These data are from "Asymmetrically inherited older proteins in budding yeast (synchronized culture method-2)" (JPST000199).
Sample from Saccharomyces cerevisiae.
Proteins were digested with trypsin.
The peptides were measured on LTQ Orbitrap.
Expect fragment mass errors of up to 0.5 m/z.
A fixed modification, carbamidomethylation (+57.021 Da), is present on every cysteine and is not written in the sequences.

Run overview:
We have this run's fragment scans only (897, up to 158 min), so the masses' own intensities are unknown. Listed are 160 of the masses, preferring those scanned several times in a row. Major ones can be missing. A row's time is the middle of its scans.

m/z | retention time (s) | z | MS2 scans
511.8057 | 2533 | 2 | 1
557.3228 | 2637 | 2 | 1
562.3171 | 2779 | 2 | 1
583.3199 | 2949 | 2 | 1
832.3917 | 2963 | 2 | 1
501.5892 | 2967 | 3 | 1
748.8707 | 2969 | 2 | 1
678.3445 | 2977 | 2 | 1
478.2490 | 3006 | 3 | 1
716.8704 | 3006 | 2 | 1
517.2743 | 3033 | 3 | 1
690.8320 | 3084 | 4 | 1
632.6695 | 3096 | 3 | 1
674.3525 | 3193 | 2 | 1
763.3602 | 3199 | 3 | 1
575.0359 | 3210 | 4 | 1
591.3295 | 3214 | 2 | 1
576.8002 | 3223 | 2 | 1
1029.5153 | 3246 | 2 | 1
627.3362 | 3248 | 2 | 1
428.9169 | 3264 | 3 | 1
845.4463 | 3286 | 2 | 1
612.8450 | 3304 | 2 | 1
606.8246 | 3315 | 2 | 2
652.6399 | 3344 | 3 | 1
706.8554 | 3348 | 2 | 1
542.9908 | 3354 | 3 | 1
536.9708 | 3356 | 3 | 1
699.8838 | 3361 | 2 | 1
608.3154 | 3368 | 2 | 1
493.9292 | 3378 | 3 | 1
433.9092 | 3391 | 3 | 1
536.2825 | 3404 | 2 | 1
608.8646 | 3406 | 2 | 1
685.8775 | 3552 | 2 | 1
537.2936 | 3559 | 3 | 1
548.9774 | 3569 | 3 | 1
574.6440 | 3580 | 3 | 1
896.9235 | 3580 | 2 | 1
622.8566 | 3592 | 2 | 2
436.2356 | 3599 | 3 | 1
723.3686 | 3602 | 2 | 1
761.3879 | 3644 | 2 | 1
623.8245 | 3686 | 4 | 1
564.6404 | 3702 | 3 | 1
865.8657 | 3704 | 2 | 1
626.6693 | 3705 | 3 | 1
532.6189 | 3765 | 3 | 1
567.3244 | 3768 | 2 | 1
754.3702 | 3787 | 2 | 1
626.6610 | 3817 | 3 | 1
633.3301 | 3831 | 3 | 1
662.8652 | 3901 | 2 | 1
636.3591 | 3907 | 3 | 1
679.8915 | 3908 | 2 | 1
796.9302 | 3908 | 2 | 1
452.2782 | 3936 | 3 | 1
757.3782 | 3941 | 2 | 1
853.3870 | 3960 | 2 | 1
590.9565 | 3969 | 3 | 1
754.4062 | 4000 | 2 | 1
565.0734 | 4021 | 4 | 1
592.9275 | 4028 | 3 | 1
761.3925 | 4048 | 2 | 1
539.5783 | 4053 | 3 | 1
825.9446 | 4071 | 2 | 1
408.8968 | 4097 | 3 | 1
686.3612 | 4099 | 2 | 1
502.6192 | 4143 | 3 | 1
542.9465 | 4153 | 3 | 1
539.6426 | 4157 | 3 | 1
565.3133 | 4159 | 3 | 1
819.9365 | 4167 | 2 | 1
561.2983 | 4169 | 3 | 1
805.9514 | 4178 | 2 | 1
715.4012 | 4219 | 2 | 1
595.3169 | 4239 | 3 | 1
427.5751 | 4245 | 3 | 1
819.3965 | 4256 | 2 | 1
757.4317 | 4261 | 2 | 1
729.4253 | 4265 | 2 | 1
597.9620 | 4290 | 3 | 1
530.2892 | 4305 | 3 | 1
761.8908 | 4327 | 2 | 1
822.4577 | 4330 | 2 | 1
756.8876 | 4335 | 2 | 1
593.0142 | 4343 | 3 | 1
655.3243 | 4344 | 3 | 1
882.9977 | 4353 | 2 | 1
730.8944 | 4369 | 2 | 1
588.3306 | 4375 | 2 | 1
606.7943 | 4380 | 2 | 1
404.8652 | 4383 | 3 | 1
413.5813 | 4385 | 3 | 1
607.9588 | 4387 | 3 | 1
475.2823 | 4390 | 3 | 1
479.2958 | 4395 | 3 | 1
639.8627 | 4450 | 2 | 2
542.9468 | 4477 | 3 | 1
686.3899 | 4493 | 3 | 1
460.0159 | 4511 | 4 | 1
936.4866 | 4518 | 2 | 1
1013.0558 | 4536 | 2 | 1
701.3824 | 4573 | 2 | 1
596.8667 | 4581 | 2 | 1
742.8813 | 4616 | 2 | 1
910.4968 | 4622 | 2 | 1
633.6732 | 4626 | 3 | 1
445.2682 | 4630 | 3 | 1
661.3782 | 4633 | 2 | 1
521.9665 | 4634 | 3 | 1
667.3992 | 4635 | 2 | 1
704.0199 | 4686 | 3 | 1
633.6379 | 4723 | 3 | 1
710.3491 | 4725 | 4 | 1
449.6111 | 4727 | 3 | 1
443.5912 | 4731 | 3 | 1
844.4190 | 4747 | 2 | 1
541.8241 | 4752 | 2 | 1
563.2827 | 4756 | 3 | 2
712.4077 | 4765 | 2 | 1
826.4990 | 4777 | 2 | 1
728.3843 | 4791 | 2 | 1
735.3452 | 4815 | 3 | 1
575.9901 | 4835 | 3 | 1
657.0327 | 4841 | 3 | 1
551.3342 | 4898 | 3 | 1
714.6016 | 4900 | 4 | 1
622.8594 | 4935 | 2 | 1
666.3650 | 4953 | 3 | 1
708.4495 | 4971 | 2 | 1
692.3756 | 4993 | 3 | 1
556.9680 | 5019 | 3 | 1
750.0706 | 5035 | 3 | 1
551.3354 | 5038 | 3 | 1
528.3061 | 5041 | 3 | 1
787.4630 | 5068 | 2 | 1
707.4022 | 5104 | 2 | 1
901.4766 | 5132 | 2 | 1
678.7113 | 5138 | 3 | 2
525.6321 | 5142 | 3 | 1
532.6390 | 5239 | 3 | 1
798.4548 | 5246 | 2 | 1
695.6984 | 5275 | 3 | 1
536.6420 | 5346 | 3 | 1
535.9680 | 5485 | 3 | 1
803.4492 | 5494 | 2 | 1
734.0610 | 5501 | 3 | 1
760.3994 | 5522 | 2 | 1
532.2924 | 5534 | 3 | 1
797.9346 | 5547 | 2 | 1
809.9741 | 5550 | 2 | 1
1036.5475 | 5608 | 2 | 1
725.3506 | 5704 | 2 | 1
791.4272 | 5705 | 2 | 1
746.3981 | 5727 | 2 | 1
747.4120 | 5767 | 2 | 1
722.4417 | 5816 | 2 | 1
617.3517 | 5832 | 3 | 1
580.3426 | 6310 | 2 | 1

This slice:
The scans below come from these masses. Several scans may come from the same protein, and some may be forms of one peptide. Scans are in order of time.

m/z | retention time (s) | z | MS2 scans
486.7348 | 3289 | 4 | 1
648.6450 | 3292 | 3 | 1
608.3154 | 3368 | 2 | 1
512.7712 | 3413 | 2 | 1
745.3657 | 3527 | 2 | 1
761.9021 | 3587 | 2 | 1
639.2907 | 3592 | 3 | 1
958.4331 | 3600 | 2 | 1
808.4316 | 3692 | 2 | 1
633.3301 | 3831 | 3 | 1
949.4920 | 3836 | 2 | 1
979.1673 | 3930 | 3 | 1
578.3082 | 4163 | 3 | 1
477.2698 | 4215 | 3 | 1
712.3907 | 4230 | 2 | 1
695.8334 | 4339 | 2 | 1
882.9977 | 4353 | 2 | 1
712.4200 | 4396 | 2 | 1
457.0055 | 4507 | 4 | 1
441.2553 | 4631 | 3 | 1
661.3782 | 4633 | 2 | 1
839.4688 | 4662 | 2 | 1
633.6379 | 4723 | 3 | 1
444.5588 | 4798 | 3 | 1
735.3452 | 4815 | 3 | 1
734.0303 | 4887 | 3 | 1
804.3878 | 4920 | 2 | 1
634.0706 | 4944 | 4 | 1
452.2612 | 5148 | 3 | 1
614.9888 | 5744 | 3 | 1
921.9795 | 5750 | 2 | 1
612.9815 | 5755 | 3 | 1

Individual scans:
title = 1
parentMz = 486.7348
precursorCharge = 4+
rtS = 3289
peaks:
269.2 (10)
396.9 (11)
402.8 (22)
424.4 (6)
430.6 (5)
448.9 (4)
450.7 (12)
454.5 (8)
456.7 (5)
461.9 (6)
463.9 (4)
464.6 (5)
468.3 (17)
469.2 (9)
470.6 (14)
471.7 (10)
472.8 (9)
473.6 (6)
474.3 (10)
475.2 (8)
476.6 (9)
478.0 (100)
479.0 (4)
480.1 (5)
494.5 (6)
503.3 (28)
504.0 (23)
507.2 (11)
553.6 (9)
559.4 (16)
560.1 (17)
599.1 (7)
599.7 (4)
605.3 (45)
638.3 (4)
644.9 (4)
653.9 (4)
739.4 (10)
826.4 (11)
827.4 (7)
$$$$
Possible peptides:
* MHLQDKDHISTMCLSK (99%)
Assigned peaks: 269.2 b2; 402.8 b10+++; 470.6 y8++; 503.3 b8++; 507.2 y4; 560.1 b9++; 605.3 y15+++; 638.3 y5; 644.9 b11-H2O++; 653.9 b11++; 739.4 y6; 826.4 y7; 827.4 y7 13C

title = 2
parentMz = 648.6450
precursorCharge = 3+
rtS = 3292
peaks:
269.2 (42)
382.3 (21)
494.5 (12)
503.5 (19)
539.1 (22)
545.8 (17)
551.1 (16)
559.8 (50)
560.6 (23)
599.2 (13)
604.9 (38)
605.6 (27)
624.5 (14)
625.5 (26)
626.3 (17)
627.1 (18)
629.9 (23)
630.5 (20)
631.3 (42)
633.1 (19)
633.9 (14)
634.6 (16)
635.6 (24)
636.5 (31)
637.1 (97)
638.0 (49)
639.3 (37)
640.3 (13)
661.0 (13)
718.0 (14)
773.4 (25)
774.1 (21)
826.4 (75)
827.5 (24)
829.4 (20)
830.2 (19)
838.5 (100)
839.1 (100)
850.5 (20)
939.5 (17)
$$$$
Same neutral mass as scan 1, at another charge and at about the same time. Shared peaks include scan 1's b2, b8++, b9++ and y7.
Possible peptides:
* MHLQDKDHISTMCLSK (99%)
Assigned peaks: 269.2 b2; 382.3 b3; 494.5 b8-H2O++; 503.5 b8++; 539.1 y9++; 559.8 b9++; 625.5 b5; 718.0 y12++; 826.4 y7; 827.5 y7 13C; 829.4 y14-H2O++; 838.5 y14++; 850.5 b7-H2O; 939.5 y8

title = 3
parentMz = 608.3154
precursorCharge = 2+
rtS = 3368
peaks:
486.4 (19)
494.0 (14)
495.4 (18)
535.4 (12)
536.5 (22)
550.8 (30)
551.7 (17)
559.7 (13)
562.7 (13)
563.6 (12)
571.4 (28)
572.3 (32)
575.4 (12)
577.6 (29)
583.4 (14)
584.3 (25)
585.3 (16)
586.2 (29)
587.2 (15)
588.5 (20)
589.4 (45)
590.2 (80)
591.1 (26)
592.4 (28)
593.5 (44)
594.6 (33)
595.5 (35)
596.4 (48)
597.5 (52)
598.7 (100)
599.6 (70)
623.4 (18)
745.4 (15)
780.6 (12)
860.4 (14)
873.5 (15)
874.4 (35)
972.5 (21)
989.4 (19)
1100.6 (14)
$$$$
Possible peptides:
* LLEACTFHKP (70%)
Assigned peaks: 495.4 y8++; 860.4 y7; 972.5 b8; 989.4 y8; 1100.6 b9

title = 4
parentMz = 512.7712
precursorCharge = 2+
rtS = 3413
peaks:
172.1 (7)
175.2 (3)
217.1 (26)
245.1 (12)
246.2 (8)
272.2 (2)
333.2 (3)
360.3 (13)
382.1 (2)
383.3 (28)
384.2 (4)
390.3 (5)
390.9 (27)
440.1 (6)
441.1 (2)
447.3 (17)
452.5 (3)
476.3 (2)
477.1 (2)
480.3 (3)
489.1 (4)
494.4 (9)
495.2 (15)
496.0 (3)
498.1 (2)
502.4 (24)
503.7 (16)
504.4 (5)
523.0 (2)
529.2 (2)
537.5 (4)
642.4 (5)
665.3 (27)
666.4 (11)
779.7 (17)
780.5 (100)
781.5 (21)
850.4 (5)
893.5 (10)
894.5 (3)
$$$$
Possible peptides:
* MIDYLHAR[Label:13C(6)] (98%)
Assigned peaks: 217.1 a2; 245.1 b2; 333.2 y5++; 360.3 b3; 390.9 y6++; 447.3 y7++; 495.2 a4; 502.4 y4; 503.7 precursor-H2O++; 665.3 y5; 666.4 y5 13C; 780.5 y6; 781.5 y6 13C; 893.5 y7; 894.5 y7 13C

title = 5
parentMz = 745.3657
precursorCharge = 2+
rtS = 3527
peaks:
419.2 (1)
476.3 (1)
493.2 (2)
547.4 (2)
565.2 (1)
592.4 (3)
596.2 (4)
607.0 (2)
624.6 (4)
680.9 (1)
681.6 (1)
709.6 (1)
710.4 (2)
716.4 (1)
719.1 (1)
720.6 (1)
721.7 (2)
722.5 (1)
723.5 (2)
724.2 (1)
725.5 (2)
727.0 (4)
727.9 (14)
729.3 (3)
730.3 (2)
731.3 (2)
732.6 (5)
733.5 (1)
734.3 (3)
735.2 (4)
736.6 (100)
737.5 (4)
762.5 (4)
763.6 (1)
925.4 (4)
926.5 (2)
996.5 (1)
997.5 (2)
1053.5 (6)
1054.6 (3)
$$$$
Possible peptides:
* EIGHGAYGIVCSAR (99%)
Assigned peaks: 493.2 y4; 592.4 y5; 710.4 b7-H2O; 736.6 precursor-H2O++; 762.5 y7; 763.6 y7 13C; 925.4 y8; 926.5 y8 13C; 1053.5 y10; 1054.6 y10 13C

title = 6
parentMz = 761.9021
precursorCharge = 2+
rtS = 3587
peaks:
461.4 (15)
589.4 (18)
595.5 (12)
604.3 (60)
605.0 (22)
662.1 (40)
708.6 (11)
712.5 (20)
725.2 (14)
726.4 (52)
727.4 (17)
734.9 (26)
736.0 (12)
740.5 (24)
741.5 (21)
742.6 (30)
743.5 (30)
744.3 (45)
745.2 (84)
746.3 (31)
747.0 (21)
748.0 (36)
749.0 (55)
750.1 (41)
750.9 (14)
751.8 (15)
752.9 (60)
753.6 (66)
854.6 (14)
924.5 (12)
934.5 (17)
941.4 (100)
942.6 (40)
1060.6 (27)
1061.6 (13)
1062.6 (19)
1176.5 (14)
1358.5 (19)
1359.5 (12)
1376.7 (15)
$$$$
Possible peptides: not identified

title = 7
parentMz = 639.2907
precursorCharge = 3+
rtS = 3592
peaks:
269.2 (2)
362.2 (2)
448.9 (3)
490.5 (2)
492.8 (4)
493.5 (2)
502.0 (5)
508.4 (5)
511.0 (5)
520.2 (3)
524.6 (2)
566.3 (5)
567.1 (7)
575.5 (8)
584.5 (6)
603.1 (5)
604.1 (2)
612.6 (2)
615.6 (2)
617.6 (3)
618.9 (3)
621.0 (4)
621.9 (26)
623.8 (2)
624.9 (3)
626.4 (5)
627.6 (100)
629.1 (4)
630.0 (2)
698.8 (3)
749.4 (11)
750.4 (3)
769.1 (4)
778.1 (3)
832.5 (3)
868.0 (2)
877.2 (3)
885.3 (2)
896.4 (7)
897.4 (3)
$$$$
Possible peptides:
* GFQHGFASSTFDNGTSQK (90%)
Assigned peaks: 362.2 y3; 520.2 y5; 621.9 y12++; 698.8 b13++; 749.4 y7; 750.4 y7 13C; 832.5 b8; 896.4 y8; 897.4 y8 13C

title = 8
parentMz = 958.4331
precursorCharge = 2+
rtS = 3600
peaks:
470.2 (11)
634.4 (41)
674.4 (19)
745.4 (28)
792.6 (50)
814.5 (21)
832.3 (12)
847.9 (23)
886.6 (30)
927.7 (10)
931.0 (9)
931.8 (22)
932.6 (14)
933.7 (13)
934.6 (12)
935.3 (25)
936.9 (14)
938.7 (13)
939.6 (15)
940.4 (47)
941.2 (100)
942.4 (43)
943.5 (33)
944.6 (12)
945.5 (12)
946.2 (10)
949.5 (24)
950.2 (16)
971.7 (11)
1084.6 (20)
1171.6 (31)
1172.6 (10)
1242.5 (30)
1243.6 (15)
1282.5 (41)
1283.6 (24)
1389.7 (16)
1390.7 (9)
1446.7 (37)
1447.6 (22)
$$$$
Possible peptides:
* GFQHGFASSTFDNGTSQK (90%)
Assigned peaks: 470.2 b4; 634.4 y6; 674.4 b6; 745.4 b7; 792.6 y15++; 814.5 b8-H2O; 832.3 b8; 949.5 precursor-H2O++; 1084.6 y10; 1171.6 y11; 1172.6 y11 13C; 1242.5 y12; 1243.6 y12 13C; 1282.5 b12; 1283.6 b12 13C; 1389.7 y13; 1390.7 y13 13C; 1446.7 y14; 1447.6 y14 13C

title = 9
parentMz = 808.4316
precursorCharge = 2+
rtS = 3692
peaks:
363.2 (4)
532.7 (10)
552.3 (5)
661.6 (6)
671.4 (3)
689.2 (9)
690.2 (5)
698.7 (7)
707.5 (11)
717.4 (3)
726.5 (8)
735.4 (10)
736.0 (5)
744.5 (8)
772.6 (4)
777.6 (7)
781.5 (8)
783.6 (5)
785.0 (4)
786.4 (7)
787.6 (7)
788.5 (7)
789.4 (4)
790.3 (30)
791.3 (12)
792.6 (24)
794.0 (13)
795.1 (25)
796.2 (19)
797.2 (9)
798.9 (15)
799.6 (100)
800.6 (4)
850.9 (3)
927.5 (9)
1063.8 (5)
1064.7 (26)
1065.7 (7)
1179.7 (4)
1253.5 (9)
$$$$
Possible peptides:
* AMSFDHK[Label:13C(6)]PTLLSEK[Label:13C(6)] (65%)
Assigned peaks: 532.7 y9++; 552.3 b5; 671.4 b6-H2O; 689.2 b6; 690.2 b6 13C; 707.5 y12++; 799.6 precursor-H2O++; 927.5 y8; 1064.7 y9; 1065.7 y9 13C; 1179.7 y10

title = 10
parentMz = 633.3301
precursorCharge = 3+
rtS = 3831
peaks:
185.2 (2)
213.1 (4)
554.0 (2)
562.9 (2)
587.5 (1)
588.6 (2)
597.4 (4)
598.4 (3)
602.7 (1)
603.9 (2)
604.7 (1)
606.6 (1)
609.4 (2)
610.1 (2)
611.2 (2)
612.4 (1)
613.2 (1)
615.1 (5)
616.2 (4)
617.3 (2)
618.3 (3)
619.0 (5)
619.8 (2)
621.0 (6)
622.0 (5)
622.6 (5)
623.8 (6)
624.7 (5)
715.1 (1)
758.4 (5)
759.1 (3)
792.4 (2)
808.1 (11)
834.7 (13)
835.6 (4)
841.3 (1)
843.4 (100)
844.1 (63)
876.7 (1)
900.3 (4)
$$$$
Possible peptides:
* VIAVSHGPSGSNYEYLAK[Label:13C(6)] (90%)
Assigned peaks: 213.1 b2; 758.4 y14++; 792.4 y6; 808.1 y15++; 834.7 y16-H2O++; 843.4 y16++; 900.3 y17++

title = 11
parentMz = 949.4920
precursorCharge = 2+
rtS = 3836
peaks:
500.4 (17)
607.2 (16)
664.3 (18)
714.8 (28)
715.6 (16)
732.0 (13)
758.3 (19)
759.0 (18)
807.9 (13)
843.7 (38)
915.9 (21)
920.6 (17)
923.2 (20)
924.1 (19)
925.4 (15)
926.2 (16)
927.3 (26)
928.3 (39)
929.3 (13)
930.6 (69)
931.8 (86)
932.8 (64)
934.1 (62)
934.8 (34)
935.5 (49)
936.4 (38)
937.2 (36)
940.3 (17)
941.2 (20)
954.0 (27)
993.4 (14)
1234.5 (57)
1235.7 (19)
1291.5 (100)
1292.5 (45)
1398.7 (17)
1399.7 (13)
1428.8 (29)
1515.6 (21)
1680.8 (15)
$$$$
Same neutral mass as scan 10, in a different charge state and at about the same time. The peaks in common include that scan's y14++, y15++ and y16++.
Possible peptides:
* VIAVSHGPSGSNYEYLAK[Label:13C(6)] (90%)
Assigned peaks: 500.4 y4; 607.2 b6; 664.3 b7; 714.8 y13++; 758.3 y14++; 807.9 y15++; 843.7 y16++; 940.3 precursor-H2O++; 993.4 y8; 1234.5 y11; 1235.7 y11 13C; 1291.5 y12; 1292.5 y12 13C; 1398.7 b14; 1399.7 b14 13C; 1428.8 y13; 1515.6 y14

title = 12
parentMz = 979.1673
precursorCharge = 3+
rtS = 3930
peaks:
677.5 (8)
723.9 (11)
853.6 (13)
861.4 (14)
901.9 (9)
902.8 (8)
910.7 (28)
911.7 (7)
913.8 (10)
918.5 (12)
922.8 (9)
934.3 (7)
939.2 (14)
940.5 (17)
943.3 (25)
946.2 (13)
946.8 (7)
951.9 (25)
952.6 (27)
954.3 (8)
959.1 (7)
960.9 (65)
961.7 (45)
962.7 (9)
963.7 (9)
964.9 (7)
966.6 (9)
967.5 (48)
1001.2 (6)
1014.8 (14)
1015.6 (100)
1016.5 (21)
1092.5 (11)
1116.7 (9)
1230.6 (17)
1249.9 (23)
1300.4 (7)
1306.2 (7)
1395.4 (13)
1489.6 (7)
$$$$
Possible peptides:
* VPQISTNQSHPSAVSTANTPGPSPNEALK[Label:13C(6)] (90%)
Assigned peaks: 677.5 y6; 723.9 b14++; 853.6 b17++; 861.4 y8; 901.9 b18-NH3++ or b18-H2O++; 910.7 b18++; 918.5 y9; 922.8 y19++; 946.2 y28+++; 951.9 b19-H2O++; 960.9 b19++; 1015.6 y10; 1016.5 y10 13C; 1092.5 b10; 1116.7 y11; 1230.6 y12; 1249.9 y25++; 1300.4 b26++; 1306.2 y26++

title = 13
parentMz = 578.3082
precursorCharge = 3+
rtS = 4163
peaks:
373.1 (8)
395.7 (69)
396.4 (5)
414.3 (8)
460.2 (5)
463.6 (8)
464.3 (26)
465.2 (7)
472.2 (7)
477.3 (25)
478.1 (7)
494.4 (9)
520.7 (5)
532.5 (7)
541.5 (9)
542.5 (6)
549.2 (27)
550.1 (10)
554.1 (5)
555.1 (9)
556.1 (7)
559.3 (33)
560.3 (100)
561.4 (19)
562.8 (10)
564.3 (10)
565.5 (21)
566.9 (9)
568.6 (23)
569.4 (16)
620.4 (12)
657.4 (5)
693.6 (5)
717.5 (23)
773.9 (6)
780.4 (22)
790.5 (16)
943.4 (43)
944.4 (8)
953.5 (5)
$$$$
Possible peptides:
* DAISNHAAYPQASLIR[Label:13C(6)] (90%)
Assigned peaks: 395.7 y7++; 472.2 b9++; 477.3 y8++ or y4-NH3; 494.4 y4; 520.7 b10++; 565.5 y5; 620.4 b12++; 693.6 y6; 717.5 y13++; 773.9 y14++; 780.4 b8; 790.5 y7; 943.4 b9; 944.4 b9 13C; 953.5 y8

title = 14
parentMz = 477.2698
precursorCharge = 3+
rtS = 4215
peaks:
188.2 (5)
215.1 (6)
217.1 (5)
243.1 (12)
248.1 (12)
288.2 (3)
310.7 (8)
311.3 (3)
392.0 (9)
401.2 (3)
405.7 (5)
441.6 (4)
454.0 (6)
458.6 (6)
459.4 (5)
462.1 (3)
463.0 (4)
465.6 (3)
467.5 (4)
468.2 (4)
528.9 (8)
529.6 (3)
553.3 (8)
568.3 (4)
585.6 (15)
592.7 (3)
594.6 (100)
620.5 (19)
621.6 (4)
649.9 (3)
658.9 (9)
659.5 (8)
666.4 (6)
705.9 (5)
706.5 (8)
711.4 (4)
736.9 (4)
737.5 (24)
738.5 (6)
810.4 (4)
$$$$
Possible peptides:
* IEMVTHVPSALAR[Label:13C(6)] (99%)
Assigned peaks: 215.1 a2; 243.1 b2; 310.7 y6++; 405.7 b7++; 528.9 y10++; 585.6 y11-H2O++; 594.6 y11++; 620.5 y6; 621.6 y6 13C; 658.9 y12++; 711.4 b6; 810.4 b7

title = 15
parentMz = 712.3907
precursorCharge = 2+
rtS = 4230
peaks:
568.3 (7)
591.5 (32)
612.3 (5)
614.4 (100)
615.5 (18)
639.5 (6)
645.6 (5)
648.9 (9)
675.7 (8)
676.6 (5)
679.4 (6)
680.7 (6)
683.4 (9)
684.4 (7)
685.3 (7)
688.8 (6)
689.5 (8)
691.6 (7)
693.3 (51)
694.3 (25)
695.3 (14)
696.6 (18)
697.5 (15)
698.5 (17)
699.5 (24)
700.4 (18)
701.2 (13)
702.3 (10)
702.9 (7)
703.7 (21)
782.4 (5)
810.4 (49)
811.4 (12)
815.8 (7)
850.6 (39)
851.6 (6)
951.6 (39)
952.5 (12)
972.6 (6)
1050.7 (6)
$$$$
Compared with scan 14, the neutral mass is about 6.02 Da lighter. Recurring here: that scan's b7. Moved by the same mass, divided by the ion's charge: scan 14's y6 to 614.4, y11++ to 591.5.
Possible peptides:
* IEMVTHVPSALAR (90%)
Assigned peaks: 591.5 y11++; 614.4 y6; 615.5 y6 13C; 683.4 a6; 693.3 b6-H2O; 694.3 b6-H2O 13C; 703.7 precursor-H2O++; 810.4 b7; 811.4 b7 13C; 850.6 y8; 851.6 y8 13C; 951.6 y9; 952.5 y9 13C; 1050.7 y10

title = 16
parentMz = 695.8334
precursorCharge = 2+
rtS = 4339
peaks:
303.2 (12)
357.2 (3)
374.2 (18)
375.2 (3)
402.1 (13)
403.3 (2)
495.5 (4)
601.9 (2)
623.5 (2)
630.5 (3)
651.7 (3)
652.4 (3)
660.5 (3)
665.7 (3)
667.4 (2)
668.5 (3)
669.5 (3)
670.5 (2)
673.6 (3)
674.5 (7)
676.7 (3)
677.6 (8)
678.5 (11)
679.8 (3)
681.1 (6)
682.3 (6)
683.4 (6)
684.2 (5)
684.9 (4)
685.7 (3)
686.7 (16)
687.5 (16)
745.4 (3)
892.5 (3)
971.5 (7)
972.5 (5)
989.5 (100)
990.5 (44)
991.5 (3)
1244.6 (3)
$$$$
Possible peptides:
* MGNVPFANEFHK (99%)
Assigned peaks: 303.2 b3; 374.2 a4; 402.1 b4; 403.3 b4 13C; 495.5 y8++; 630.5 y11++; 686.7 precursor-H2O++; 745.4 y6; 892.5 y7; 971.5 y8-H2O; 989.5 y8; 990.5 y8 13C; 1244.6 b11

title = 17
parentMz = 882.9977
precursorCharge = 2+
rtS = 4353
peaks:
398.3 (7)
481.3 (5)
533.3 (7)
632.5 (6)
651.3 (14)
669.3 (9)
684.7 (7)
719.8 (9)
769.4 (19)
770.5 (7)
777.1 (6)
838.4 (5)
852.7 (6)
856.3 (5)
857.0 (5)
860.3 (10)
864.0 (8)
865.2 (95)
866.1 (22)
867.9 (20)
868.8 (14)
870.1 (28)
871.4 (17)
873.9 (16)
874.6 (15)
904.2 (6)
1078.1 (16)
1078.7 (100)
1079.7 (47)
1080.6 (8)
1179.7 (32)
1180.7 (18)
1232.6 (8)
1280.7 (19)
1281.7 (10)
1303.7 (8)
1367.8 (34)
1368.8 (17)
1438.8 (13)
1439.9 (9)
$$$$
Possible peptides:
* AAALASTTPLVHVASVEK (99%)
Assigned peaks: 398.3 b5; 533.3 y5; 632.5 y6; 669.3 b8-H2O; 684.7 y13++; 719.8 y14++; 769.4 y7; 770.5 y7 13C; 838.4 y17-H2O++; 873.9 precursor-H2O++; 1078.7 y10; 1079.7 y10 13C; 1179.7 y11; 1180.7 y11 13C; 1232.6 b13; 1280.7 y12; 1281.7 y12 13C; 1303.7 b14; 1367.8 y13; 1368.8 y13 13C; 1438.8 y14; 1439.9 y14 13C

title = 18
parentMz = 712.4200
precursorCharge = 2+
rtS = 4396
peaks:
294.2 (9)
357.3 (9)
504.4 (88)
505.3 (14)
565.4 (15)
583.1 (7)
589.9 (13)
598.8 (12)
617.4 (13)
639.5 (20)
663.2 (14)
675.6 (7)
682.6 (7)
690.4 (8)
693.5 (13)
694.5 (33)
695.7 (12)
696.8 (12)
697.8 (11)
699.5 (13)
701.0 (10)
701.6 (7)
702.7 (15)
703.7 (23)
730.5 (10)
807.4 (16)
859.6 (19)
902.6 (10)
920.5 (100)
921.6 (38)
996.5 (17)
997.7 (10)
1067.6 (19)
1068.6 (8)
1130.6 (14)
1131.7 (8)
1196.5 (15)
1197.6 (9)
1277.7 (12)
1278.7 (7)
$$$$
Possible peptides:
* VKEAHELIPLFK (99%)
Assigned peaks: 294.2 y2; 357.3 b3; 504.4 y4; 505.3 y4 13C; 565.4 b5; 589.9 y10-H2O++; 598.8 y10++; 617.4 y5; 639.5 b11++; 663.2 y11++; 694.5 b6; 695.7 b6 13C; 703.7 precursor-H2O++; 730.5 y6; 807.4 b7; 859.6 y7; 902.6 b8-H2O; 920.5 b8; 921.6 b8 13C; 996.5 y8; 997.7 y8 13C; 1067.6 y9; 1068.6 y9 13C; 1130.6 b10; 1131.7 b10 13C; 1196.5 y10; 1197.6 y10 13C; 1277.7 b11; 1278.7 b11 13C

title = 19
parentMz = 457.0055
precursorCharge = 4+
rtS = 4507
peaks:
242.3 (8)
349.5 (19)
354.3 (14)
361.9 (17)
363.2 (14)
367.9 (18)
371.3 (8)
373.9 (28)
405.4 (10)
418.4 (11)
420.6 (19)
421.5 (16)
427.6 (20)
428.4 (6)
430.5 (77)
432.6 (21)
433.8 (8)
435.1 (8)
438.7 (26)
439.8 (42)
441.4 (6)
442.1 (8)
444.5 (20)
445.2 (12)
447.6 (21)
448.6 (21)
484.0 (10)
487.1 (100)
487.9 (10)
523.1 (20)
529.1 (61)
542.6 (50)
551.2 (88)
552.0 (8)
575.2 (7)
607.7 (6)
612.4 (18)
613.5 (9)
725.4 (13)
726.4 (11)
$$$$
Possible peptides:
* LKPASDIQILYDHGVR (90%)
Assigned peaks: 242.3 b2; 363.2 b7++; 373.9 y6++; 405.4 y10+++; 418.4 b8-H2O++; 427.6 b8++; 430.5 y7++; 484.0 b9++; 487.1 y8++; 529.1 y14+++; 551.2 y9++ or b15+++; 607.7 y10++; 612.4 b6; 613.5 b6 13C; 725.4 b7

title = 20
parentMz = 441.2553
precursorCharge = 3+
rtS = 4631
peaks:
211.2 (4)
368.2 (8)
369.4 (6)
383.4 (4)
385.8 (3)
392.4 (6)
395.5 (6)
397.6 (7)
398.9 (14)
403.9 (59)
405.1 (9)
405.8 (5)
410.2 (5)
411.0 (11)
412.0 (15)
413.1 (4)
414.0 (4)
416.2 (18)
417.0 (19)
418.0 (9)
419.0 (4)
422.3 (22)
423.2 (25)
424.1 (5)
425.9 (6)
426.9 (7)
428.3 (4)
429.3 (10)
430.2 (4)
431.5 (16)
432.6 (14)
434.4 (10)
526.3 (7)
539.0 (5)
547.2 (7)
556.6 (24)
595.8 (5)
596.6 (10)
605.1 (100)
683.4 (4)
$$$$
Possible peptides:
* IPSLDLSNVHVK (99%)
Assigned peaks: 211.2 b2; 398.9 y7++; 403.9 y11+++; 526.3 b5; 539.0 b10++; 556.6 y10++; 596.6 y5 or y11-NH3++; 605.1 y11++; 683.4 y6

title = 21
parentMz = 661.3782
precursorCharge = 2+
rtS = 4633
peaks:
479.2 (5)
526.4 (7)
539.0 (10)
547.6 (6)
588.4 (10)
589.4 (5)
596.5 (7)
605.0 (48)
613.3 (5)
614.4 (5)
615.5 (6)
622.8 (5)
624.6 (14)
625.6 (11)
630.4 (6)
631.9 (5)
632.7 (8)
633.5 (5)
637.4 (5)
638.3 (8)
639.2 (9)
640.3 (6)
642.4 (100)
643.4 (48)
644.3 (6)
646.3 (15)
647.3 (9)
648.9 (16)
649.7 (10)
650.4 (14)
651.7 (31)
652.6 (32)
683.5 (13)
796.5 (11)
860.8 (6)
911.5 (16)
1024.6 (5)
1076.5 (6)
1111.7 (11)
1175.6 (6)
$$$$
Same neutral mass as scan 20, in a different charge state and at about the same time. Recurring here: that scan's b5, b10++, y6 and y11++.
Possible peptides:
* IPSLDLSNVHVK (99%)
Assigned peaks: 526.4 b5; 539.0 b10++; 588.4 b11++; 596.5 y5; 605.0 y11++; 652.6 precursor-H2O++; 683.5 y6; 796.5 y7; 911.5 y8; 1024.6 y9; 1076.5 b10; 1111.7 y10; 1175.6 b11

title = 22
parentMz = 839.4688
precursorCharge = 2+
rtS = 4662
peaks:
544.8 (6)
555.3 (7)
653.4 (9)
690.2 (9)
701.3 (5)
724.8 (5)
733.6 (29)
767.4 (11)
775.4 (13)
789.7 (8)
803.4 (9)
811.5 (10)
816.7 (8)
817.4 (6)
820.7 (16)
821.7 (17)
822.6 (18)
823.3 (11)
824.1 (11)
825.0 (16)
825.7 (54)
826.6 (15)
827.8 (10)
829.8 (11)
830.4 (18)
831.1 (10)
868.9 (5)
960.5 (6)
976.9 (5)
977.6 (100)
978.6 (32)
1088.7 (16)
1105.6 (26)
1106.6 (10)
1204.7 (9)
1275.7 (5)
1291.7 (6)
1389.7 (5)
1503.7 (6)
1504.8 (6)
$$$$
Possible peptides:
* VISSSVQPLNHLIDR (99%)
Assigned peaks: 555.3 b6-H2O; 653.4 y5; 690.2 y12++; 701.3 b7; 733.6 y13++; 767.4 y6; 830.4 precursor-H2O++; 960.5 y8-NH3; 977.6 y8; 978.6 y8 13C; 1088.7 y9-NH3; 1105.6 y9; 1106.6 y9 13C; 1204.7 y10; 1275.7 b12; 1291.7 y11

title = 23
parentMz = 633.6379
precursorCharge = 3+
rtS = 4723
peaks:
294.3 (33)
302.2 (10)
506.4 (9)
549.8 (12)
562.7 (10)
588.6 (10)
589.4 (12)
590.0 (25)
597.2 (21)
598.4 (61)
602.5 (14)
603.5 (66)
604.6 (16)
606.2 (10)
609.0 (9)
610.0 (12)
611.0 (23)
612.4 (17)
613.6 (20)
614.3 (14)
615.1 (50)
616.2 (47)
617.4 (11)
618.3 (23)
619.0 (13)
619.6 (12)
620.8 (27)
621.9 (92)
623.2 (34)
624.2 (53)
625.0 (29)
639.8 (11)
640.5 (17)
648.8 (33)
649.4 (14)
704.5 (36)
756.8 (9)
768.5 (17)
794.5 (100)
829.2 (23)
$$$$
Possible peptides:
* AYHCPFFNSATPPDLR[Label:13C(6)] (65%)
Assigned peaks: 294.3 y2; 302.2 y5++; 506.4 y4; 562.7 y10++ or b9++; 589.4 b10-H2O++; 598.4 b10++; 603.5 y5; 604.6 y5 13C; 648.8 b11++; 704.5 y6; 794.5 b14-H2O++

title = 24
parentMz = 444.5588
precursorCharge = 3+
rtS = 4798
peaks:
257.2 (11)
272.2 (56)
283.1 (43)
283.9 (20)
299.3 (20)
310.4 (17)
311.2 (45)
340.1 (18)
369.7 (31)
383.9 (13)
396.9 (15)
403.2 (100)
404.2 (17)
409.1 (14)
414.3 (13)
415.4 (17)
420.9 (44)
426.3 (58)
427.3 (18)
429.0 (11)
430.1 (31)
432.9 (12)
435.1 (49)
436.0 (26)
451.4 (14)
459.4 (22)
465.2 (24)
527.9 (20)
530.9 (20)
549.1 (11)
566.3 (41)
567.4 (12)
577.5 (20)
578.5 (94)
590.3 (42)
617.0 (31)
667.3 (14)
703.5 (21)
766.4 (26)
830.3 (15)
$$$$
Possible peptides:
* VPHIGDFYMPR (98%)
Assigned peaks: 272.2 y2; 283.9 y4++; 310.4 b6++; 383.9 b7++; 403.2 y3; 404.2 y3 13C; 465.2 b8++; 530.9 b9++; 566.3 y4; 567.4 y4 13C; 617.0 y10++; 766.4 b7

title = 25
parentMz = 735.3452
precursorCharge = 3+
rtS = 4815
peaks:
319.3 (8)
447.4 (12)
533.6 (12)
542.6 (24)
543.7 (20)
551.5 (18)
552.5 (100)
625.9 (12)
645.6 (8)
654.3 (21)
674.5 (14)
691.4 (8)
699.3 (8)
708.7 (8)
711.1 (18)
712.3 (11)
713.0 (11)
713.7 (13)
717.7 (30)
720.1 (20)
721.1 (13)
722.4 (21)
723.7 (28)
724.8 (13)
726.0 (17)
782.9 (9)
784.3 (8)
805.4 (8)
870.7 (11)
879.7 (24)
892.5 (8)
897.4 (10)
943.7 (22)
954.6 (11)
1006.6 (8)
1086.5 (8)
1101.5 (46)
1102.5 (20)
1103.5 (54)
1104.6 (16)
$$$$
Possible peptides:
* DSHNSVGSIGFPNSMNIQGSR (99%)
Assigned peaks: 319.3 y3; 447.4 y4; 551.5 b11++; 552.5 y10++; 625.9 y11++; 645.6 y12-H2O++; 654.3 y12++; 674.5 y6; 711.1 y13++; 782.9 y15++; 784.3 b8; 805.4 y7; 870.7 b17-H2O++; 879.7 b17++; 892.5 y8; 897.4 b9; 943.7 b18++; 954.6 b10; 1006.6 y9; 1101.5 b11; 1102.5 b11 13C; 1103.5 y10; 1104.6 y10 13C

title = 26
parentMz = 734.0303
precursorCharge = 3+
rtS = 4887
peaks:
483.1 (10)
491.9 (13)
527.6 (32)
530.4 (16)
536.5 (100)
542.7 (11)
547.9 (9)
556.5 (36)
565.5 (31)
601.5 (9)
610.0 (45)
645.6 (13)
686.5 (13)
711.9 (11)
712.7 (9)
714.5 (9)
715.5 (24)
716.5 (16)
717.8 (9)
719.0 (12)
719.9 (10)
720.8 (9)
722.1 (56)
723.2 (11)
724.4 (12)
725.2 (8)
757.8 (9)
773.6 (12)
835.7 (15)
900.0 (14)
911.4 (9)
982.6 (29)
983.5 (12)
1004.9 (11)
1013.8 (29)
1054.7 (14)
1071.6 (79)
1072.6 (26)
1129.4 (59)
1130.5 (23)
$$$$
Possible peptides:
* DSHNSIGSIAFPSNSGVQNIR (90%)
Assigned peaks: 491.9 b10++; 530.4 y4; 536.5 y10++; 556.5 b11-H2O++; 565.5 b11++; 610.0 y11++; 645.6 y12++; 686.5 y6; 714.5 b14++; 757.8 b15++; 773.6 y7; 900.0 b18++; 911.4 b9; 982.6 b10; 983.5 b10 13C; 1013.8 b20++; 1071.6 y10; 1072.6 y10 13C; 1129.4 b11; 1130.5 b11 13C

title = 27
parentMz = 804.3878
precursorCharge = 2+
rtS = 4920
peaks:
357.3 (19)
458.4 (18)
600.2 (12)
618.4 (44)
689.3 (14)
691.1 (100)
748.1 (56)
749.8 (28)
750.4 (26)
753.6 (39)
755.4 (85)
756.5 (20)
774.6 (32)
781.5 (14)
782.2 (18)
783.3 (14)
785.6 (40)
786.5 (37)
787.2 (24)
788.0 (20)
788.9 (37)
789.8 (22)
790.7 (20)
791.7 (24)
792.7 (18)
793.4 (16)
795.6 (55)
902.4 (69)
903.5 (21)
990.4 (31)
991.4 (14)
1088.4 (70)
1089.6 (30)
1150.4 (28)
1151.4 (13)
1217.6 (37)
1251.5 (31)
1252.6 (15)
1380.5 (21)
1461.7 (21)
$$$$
Possible peptides:
* INYEWFHCTPIK (99%)
Assigned peaks: 357.3 y3; 458.4 y4; 600.2 y5-H2O or y9-H2O++; 618.4 y5; 689.3 b5-NH3; 691.1 y10++; 748.1 y11++; 755.4 y6; 756.5 y6 13C; 795.6 precursor-H2O++; 902.4 y7; 903.5 y7 13C; 990.4 b7; 991.4 b7 13C; 1088.4 y8; 1089.6 y8 13C; 1150.4 b8; 1151.4 b8 13C; 1217.6 y9; 1251.5 b9; 1252.6 b9 13C; 1380.5 y10; 1461.7 b11

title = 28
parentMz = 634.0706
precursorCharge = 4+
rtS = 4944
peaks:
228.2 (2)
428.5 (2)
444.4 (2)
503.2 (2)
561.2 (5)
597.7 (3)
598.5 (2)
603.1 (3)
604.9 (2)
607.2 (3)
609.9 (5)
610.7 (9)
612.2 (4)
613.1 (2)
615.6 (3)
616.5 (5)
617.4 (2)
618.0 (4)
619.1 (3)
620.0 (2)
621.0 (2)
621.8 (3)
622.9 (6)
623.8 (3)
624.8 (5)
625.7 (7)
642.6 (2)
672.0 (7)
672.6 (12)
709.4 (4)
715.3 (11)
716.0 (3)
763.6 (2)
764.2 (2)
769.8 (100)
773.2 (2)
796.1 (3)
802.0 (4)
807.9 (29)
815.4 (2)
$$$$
Possible peptides:
* INYEWFHCTPIKEPQSGSVIK (98%)
Assigned peaks: 715.3 y18+++; 769.8 y19+++; 807.9 y20+++

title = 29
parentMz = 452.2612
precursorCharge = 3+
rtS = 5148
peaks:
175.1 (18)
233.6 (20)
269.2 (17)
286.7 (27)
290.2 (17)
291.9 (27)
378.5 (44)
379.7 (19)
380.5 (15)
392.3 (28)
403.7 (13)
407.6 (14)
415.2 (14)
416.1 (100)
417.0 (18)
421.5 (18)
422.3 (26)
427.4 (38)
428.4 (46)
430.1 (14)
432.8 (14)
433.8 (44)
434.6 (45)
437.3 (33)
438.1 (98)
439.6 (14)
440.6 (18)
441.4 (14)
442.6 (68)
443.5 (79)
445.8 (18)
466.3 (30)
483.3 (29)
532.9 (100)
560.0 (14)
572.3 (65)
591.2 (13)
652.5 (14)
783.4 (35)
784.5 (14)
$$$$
Possible peptides: unknown

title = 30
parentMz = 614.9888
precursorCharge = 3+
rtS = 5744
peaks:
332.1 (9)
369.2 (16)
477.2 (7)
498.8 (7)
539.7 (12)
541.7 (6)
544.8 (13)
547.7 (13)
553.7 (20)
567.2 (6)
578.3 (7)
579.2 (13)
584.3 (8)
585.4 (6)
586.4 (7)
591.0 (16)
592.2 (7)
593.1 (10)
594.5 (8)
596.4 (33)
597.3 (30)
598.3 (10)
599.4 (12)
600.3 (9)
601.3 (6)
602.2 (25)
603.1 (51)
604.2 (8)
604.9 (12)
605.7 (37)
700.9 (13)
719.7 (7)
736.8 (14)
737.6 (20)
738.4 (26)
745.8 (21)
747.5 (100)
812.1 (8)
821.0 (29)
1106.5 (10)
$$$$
Possible peptides:
* DSFPIFHVYPTSSLAR[Label:13C(6)] (80%)
Assigned peaks: 498.8 y13+++; 539.7 y5; 544.8 b9-H2O++; 602.2 b10++; 719.7 y7-H2O; 737.6 y7; 747.5 y13++; 812.1 y14-H2O++; 821.0 y14++; 1106.5 b9

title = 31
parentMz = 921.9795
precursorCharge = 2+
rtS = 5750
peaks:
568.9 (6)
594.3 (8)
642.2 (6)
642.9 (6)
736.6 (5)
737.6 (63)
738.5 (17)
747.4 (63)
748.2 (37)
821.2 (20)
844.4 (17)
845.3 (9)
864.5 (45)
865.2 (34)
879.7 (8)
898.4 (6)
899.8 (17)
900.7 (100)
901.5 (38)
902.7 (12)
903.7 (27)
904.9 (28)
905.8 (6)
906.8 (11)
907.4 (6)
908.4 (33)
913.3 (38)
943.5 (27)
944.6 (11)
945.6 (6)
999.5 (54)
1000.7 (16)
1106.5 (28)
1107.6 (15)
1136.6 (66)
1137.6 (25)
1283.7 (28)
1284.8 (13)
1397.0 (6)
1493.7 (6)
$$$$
Possible peptides:
* DSFPIFHVYPTSSLAR[Label:13C(6)] (99%)
Assigned peaks: 568.9 y10++; 642.2 y11++; 737.6 y7; 738.5 y7 13C; 747.4 y13++; 821.2 y14++; 844.4 b7; 845.3 b7 13C; 864.5 y15++; 900.7 y8; 901.5 y8 13C; 913.3 precursor-H2O++; 943.5 b8; 944.6 b8 13C; 999.5 y9; 1000.7 y9 13C; 1106.5 b9; 1107.6 b9 13C; 1136.6 y10; 1137.6 y10 13C; 1283.7 y11; 1284.8 y11 13C; 1493.7 y13

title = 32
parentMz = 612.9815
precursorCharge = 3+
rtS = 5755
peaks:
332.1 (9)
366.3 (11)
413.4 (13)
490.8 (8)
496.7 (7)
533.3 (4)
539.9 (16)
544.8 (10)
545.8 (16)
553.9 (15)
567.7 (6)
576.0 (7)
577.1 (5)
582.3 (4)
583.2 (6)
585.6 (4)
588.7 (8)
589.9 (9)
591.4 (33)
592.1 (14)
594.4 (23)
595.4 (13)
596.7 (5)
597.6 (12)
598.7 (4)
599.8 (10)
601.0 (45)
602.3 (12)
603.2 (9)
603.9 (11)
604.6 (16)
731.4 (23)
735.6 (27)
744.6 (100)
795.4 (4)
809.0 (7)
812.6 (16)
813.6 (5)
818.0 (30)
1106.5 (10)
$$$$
Relative to scan 31, this peptide measures about 6.02 Da lighter. Recurring here: that scan's b9. Moved by the same mass, divided by the ion's charge: scan 31's y7 to 731.4, y13++ to 744.6, y14++ to 818.0.
Possible peptides:
* DSFPIFHVYPTSSLAR (90%)
Assigned peaks: 332.1 b3-H2O; 366.3 y7++; 496.7 y13+++; 533.3 y5; 544.8 b9-H2O++; 545.8 y14+++; 553.9 b9++; 602.3 b10++; 731.4 y7; 735.6 y13-H2O++; 744.6 y13++; 809.0 y14-H2O++; 818.0 y14++; 1106.5 b9

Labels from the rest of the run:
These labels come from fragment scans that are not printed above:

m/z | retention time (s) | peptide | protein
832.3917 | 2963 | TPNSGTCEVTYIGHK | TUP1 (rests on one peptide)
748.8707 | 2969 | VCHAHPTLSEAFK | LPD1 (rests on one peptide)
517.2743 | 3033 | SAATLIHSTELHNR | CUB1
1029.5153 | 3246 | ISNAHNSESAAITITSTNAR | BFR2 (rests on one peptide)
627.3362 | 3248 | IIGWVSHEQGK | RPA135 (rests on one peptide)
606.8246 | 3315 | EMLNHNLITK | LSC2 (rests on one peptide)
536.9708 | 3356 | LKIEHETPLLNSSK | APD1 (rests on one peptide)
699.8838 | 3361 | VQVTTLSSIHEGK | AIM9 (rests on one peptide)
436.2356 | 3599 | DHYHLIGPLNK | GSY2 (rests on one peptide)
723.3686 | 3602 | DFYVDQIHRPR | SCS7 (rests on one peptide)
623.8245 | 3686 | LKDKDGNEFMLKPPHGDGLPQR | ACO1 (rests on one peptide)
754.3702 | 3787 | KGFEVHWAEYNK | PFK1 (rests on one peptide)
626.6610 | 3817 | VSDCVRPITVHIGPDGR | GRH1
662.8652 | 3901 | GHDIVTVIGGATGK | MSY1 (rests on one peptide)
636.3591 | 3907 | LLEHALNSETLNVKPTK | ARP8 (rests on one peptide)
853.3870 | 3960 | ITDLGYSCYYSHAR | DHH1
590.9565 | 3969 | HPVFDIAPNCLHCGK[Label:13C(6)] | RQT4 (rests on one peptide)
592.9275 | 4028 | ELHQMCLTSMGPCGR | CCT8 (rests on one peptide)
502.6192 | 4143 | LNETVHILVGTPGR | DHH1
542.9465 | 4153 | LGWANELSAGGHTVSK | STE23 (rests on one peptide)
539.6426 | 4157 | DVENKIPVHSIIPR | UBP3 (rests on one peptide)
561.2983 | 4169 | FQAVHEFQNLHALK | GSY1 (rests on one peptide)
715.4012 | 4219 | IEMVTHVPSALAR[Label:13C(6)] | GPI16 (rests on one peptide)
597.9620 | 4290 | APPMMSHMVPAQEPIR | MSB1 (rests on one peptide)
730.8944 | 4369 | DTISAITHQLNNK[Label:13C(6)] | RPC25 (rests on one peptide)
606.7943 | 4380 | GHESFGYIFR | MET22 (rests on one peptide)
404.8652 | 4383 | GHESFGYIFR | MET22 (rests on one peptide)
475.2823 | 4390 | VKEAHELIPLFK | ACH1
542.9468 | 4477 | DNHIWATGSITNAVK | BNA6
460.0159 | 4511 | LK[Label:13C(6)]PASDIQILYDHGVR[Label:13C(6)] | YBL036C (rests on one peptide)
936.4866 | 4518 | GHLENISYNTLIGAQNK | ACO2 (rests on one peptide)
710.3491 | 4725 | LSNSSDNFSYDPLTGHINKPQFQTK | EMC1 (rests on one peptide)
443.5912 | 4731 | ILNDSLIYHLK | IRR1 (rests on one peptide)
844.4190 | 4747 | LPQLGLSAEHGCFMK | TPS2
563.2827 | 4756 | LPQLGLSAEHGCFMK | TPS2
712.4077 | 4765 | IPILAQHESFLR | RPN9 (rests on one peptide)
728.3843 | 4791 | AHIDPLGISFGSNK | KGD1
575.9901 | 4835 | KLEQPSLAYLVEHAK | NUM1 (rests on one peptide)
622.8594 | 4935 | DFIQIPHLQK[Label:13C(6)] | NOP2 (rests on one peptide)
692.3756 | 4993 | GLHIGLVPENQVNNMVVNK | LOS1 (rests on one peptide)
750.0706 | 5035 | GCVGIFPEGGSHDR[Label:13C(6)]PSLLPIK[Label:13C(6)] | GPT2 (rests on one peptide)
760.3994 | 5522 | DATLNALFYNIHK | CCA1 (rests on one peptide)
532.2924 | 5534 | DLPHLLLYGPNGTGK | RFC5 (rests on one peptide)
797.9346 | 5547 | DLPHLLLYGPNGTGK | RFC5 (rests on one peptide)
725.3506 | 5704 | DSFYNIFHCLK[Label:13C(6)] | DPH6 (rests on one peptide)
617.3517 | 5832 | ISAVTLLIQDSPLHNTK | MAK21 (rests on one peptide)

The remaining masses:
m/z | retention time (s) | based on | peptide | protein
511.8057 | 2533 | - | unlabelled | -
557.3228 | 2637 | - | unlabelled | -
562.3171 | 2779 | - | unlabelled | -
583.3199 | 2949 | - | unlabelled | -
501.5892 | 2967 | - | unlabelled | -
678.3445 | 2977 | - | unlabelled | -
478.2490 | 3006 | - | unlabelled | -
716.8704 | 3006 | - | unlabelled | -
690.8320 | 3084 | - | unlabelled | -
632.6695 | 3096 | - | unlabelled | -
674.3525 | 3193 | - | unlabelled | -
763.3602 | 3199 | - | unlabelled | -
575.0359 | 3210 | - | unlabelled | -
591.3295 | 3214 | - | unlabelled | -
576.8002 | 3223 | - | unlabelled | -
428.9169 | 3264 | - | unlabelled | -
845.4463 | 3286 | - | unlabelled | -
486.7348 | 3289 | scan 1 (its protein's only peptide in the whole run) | MHLQDKDHISTMCLSK | GCD6 (rests on one peptide)
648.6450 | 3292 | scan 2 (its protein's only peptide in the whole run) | MHLQDKDHISTMCLSK | GCD6 (rests on one peptide)
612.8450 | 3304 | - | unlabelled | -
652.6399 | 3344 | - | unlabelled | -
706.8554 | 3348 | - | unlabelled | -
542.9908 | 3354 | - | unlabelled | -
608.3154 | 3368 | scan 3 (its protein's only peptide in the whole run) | LLEACTFHKP (uncertain) | TF of Bos taurus, a contaminant, if the peptide is right (rests on one peptide)
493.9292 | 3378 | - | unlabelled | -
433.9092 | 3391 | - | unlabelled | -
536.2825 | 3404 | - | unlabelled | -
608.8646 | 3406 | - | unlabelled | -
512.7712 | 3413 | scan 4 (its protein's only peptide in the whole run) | MIDYLHAR[Label:13C(6)] | URA7 (rests on one peptide)
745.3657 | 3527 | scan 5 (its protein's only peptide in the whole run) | EIGHGAYGIVCSAR | SLT2 (rests on one peptide)
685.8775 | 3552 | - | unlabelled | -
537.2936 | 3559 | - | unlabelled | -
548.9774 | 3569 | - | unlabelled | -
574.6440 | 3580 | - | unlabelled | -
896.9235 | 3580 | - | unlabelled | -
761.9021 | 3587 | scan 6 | unlabelled | -
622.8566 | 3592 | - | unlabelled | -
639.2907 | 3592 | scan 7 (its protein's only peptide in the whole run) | GFQHGFASSTFDNGTSQK | UTP8 (rests on one peptide)
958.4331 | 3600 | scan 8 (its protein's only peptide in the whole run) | GFQHGFASSTFDNGTSQK | UTP8 (rests on one peptide)
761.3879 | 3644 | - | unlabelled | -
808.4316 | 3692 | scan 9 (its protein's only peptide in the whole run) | AMSFDHK[Label:13C(6)]PTLLSEK[Label:13C(6)] (uncertain) | PTC3, if the peptide is right (rests on one peptide)
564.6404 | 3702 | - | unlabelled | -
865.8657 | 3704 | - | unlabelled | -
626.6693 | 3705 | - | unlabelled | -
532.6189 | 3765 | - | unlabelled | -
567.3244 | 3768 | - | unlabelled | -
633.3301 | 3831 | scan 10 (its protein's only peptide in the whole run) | VIAVSHGPSGSNYEYLAK[Label:13C(6)] | GCG1 (rests on one peptide)
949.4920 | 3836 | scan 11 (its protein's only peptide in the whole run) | VIAVSHGPSGSNYEYLAK[Label:13C(6)] | GCG1 (rests on one peptide)
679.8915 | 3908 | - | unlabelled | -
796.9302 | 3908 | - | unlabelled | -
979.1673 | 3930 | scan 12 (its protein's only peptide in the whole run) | VPQISTNQSHPSAVSTANTPGPSPNEALK[Label:13C(6)] | STE50 (rests on one peptide)
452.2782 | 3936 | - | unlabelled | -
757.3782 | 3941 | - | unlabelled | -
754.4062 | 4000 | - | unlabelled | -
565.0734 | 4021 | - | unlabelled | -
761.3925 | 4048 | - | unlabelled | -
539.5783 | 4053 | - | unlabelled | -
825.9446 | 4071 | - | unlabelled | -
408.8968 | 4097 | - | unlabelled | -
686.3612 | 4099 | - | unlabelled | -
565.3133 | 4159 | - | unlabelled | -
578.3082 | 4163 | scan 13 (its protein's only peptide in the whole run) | DAISNHAAYPQASLIR[Label:13C(6)] | POL12 (rests on one peptide)
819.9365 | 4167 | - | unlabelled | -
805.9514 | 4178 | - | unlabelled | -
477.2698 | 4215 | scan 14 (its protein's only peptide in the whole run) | IEMVTHVPSALAR[Label:13C(6)] | GPI16 (rests on one peptide)
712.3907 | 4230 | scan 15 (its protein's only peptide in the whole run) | IEMVTHVPSALAR | GPI16 (rests on one peptide)
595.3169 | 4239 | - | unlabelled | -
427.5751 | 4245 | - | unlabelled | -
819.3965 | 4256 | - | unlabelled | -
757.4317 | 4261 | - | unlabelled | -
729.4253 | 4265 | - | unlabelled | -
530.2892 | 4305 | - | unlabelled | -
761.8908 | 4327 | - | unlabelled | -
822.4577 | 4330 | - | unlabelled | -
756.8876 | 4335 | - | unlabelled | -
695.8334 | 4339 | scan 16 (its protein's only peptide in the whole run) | MGNVPFANEFHK | CRM1 (rests on one peptide)
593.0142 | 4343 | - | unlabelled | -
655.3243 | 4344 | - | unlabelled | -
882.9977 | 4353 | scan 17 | AAALASTTPLVHVASVEK | CCP1
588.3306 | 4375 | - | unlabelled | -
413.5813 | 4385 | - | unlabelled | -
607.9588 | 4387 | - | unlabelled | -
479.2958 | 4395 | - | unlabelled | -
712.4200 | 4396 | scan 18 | VKEAHELIPLFK | ACH1
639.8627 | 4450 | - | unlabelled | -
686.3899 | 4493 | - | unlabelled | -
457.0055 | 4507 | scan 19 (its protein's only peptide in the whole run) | LKPASDIQILYDHGVR | YBL036C (rests on one peptide)
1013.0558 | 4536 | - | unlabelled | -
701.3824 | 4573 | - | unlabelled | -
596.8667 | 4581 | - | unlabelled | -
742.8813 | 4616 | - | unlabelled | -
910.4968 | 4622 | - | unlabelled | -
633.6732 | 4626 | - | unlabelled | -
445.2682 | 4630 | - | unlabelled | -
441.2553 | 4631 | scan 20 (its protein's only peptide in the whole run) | IPSLDLSNVHVK | RFC1 (rests on one peptide)
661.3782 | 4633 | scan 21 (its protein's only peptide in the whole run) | IPSLDLSNVHVK | RFC1 (rests on one peptide)
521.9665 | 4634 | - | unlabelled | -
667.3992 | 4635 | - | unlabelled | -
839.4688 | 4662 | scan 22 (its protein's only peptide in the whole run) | VISSSVQPLNHLIDR | TCB2 (rests on one peptide)
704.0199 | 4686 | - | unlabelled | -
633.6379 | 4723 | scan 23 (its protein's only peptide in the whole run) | AYHCPFFNSATPPDLR[Label:13C(6)] (uncertain) | STP1, if the peptide is right (rests on one peptide)
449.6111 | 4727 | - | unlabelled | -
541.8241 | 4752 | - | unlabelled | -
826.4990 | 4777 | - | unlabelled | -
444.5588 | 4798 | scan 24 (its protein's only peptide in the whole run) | VPHIGDFYMPR | IOC3 (rests on one peptide)
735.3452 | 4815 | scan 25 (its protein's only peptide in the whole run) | DSHNSVGSIGFPNSMNIQGSR | MDS3 (rests on one peptide)
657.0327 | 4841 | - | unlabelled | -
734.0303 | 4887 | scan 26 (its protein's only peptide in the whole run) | DSHNSIGSIAFPSNSGVQNIR | PMD1 (rests on one peptide)
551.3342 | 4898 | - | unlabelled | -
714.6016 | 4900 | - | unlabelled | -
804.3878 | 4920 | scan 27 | INYEWFHCTPIK | LIP1
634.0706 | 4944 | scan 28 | INYEWFHCTPIKEPQSGSVIK | LIP1
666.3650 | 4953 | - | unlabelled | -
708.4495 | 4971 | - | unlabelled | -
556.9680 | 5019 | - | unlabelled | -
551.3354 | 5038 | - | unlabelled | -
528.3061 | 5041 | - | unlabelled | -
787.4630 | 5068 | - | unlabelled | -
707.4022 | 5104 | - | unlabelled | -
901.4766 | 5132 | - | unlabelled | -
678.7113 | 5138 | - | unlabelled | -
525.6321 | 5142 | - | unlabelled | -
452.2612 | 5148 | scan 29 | unlabelled | -
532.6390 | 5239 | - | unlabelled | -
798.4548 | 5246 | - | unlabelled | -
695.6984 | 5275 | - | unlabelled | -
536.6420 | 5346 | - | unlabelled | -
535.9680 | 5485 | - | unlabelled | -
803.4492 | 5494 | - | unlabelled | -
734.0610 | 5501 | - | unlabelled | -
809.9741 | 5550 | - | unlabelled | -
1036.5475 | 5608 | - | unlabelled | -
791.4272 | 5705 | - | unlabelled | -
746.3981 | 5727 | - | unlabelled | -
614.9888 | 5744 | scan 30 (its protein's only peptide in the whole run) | DSFPIFHVYPTSSLAR[Label:13C(6)] (uncertain) | SDS23, if the peptide is right (rests on one peptide)
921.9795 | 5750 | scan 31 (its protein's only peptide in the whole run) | DSFPIFHVYPTSSLAR[Label:13C(6)] | SDS23 (rests on one peptide)
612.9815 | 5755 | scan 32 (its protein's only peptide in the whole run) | DSFPIFHVYPTSSLAR | SDS23 (rests on one peptide)
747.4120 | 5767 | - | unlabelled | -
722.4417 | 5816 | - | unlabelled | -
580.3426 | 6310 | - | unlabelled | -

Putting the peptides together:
- Scans 27 and 28: 2 peptides of Ceramide synthase subunit LIP1 (LIP1, Q03579). These scans cover residues 46-66 of its 150 residues.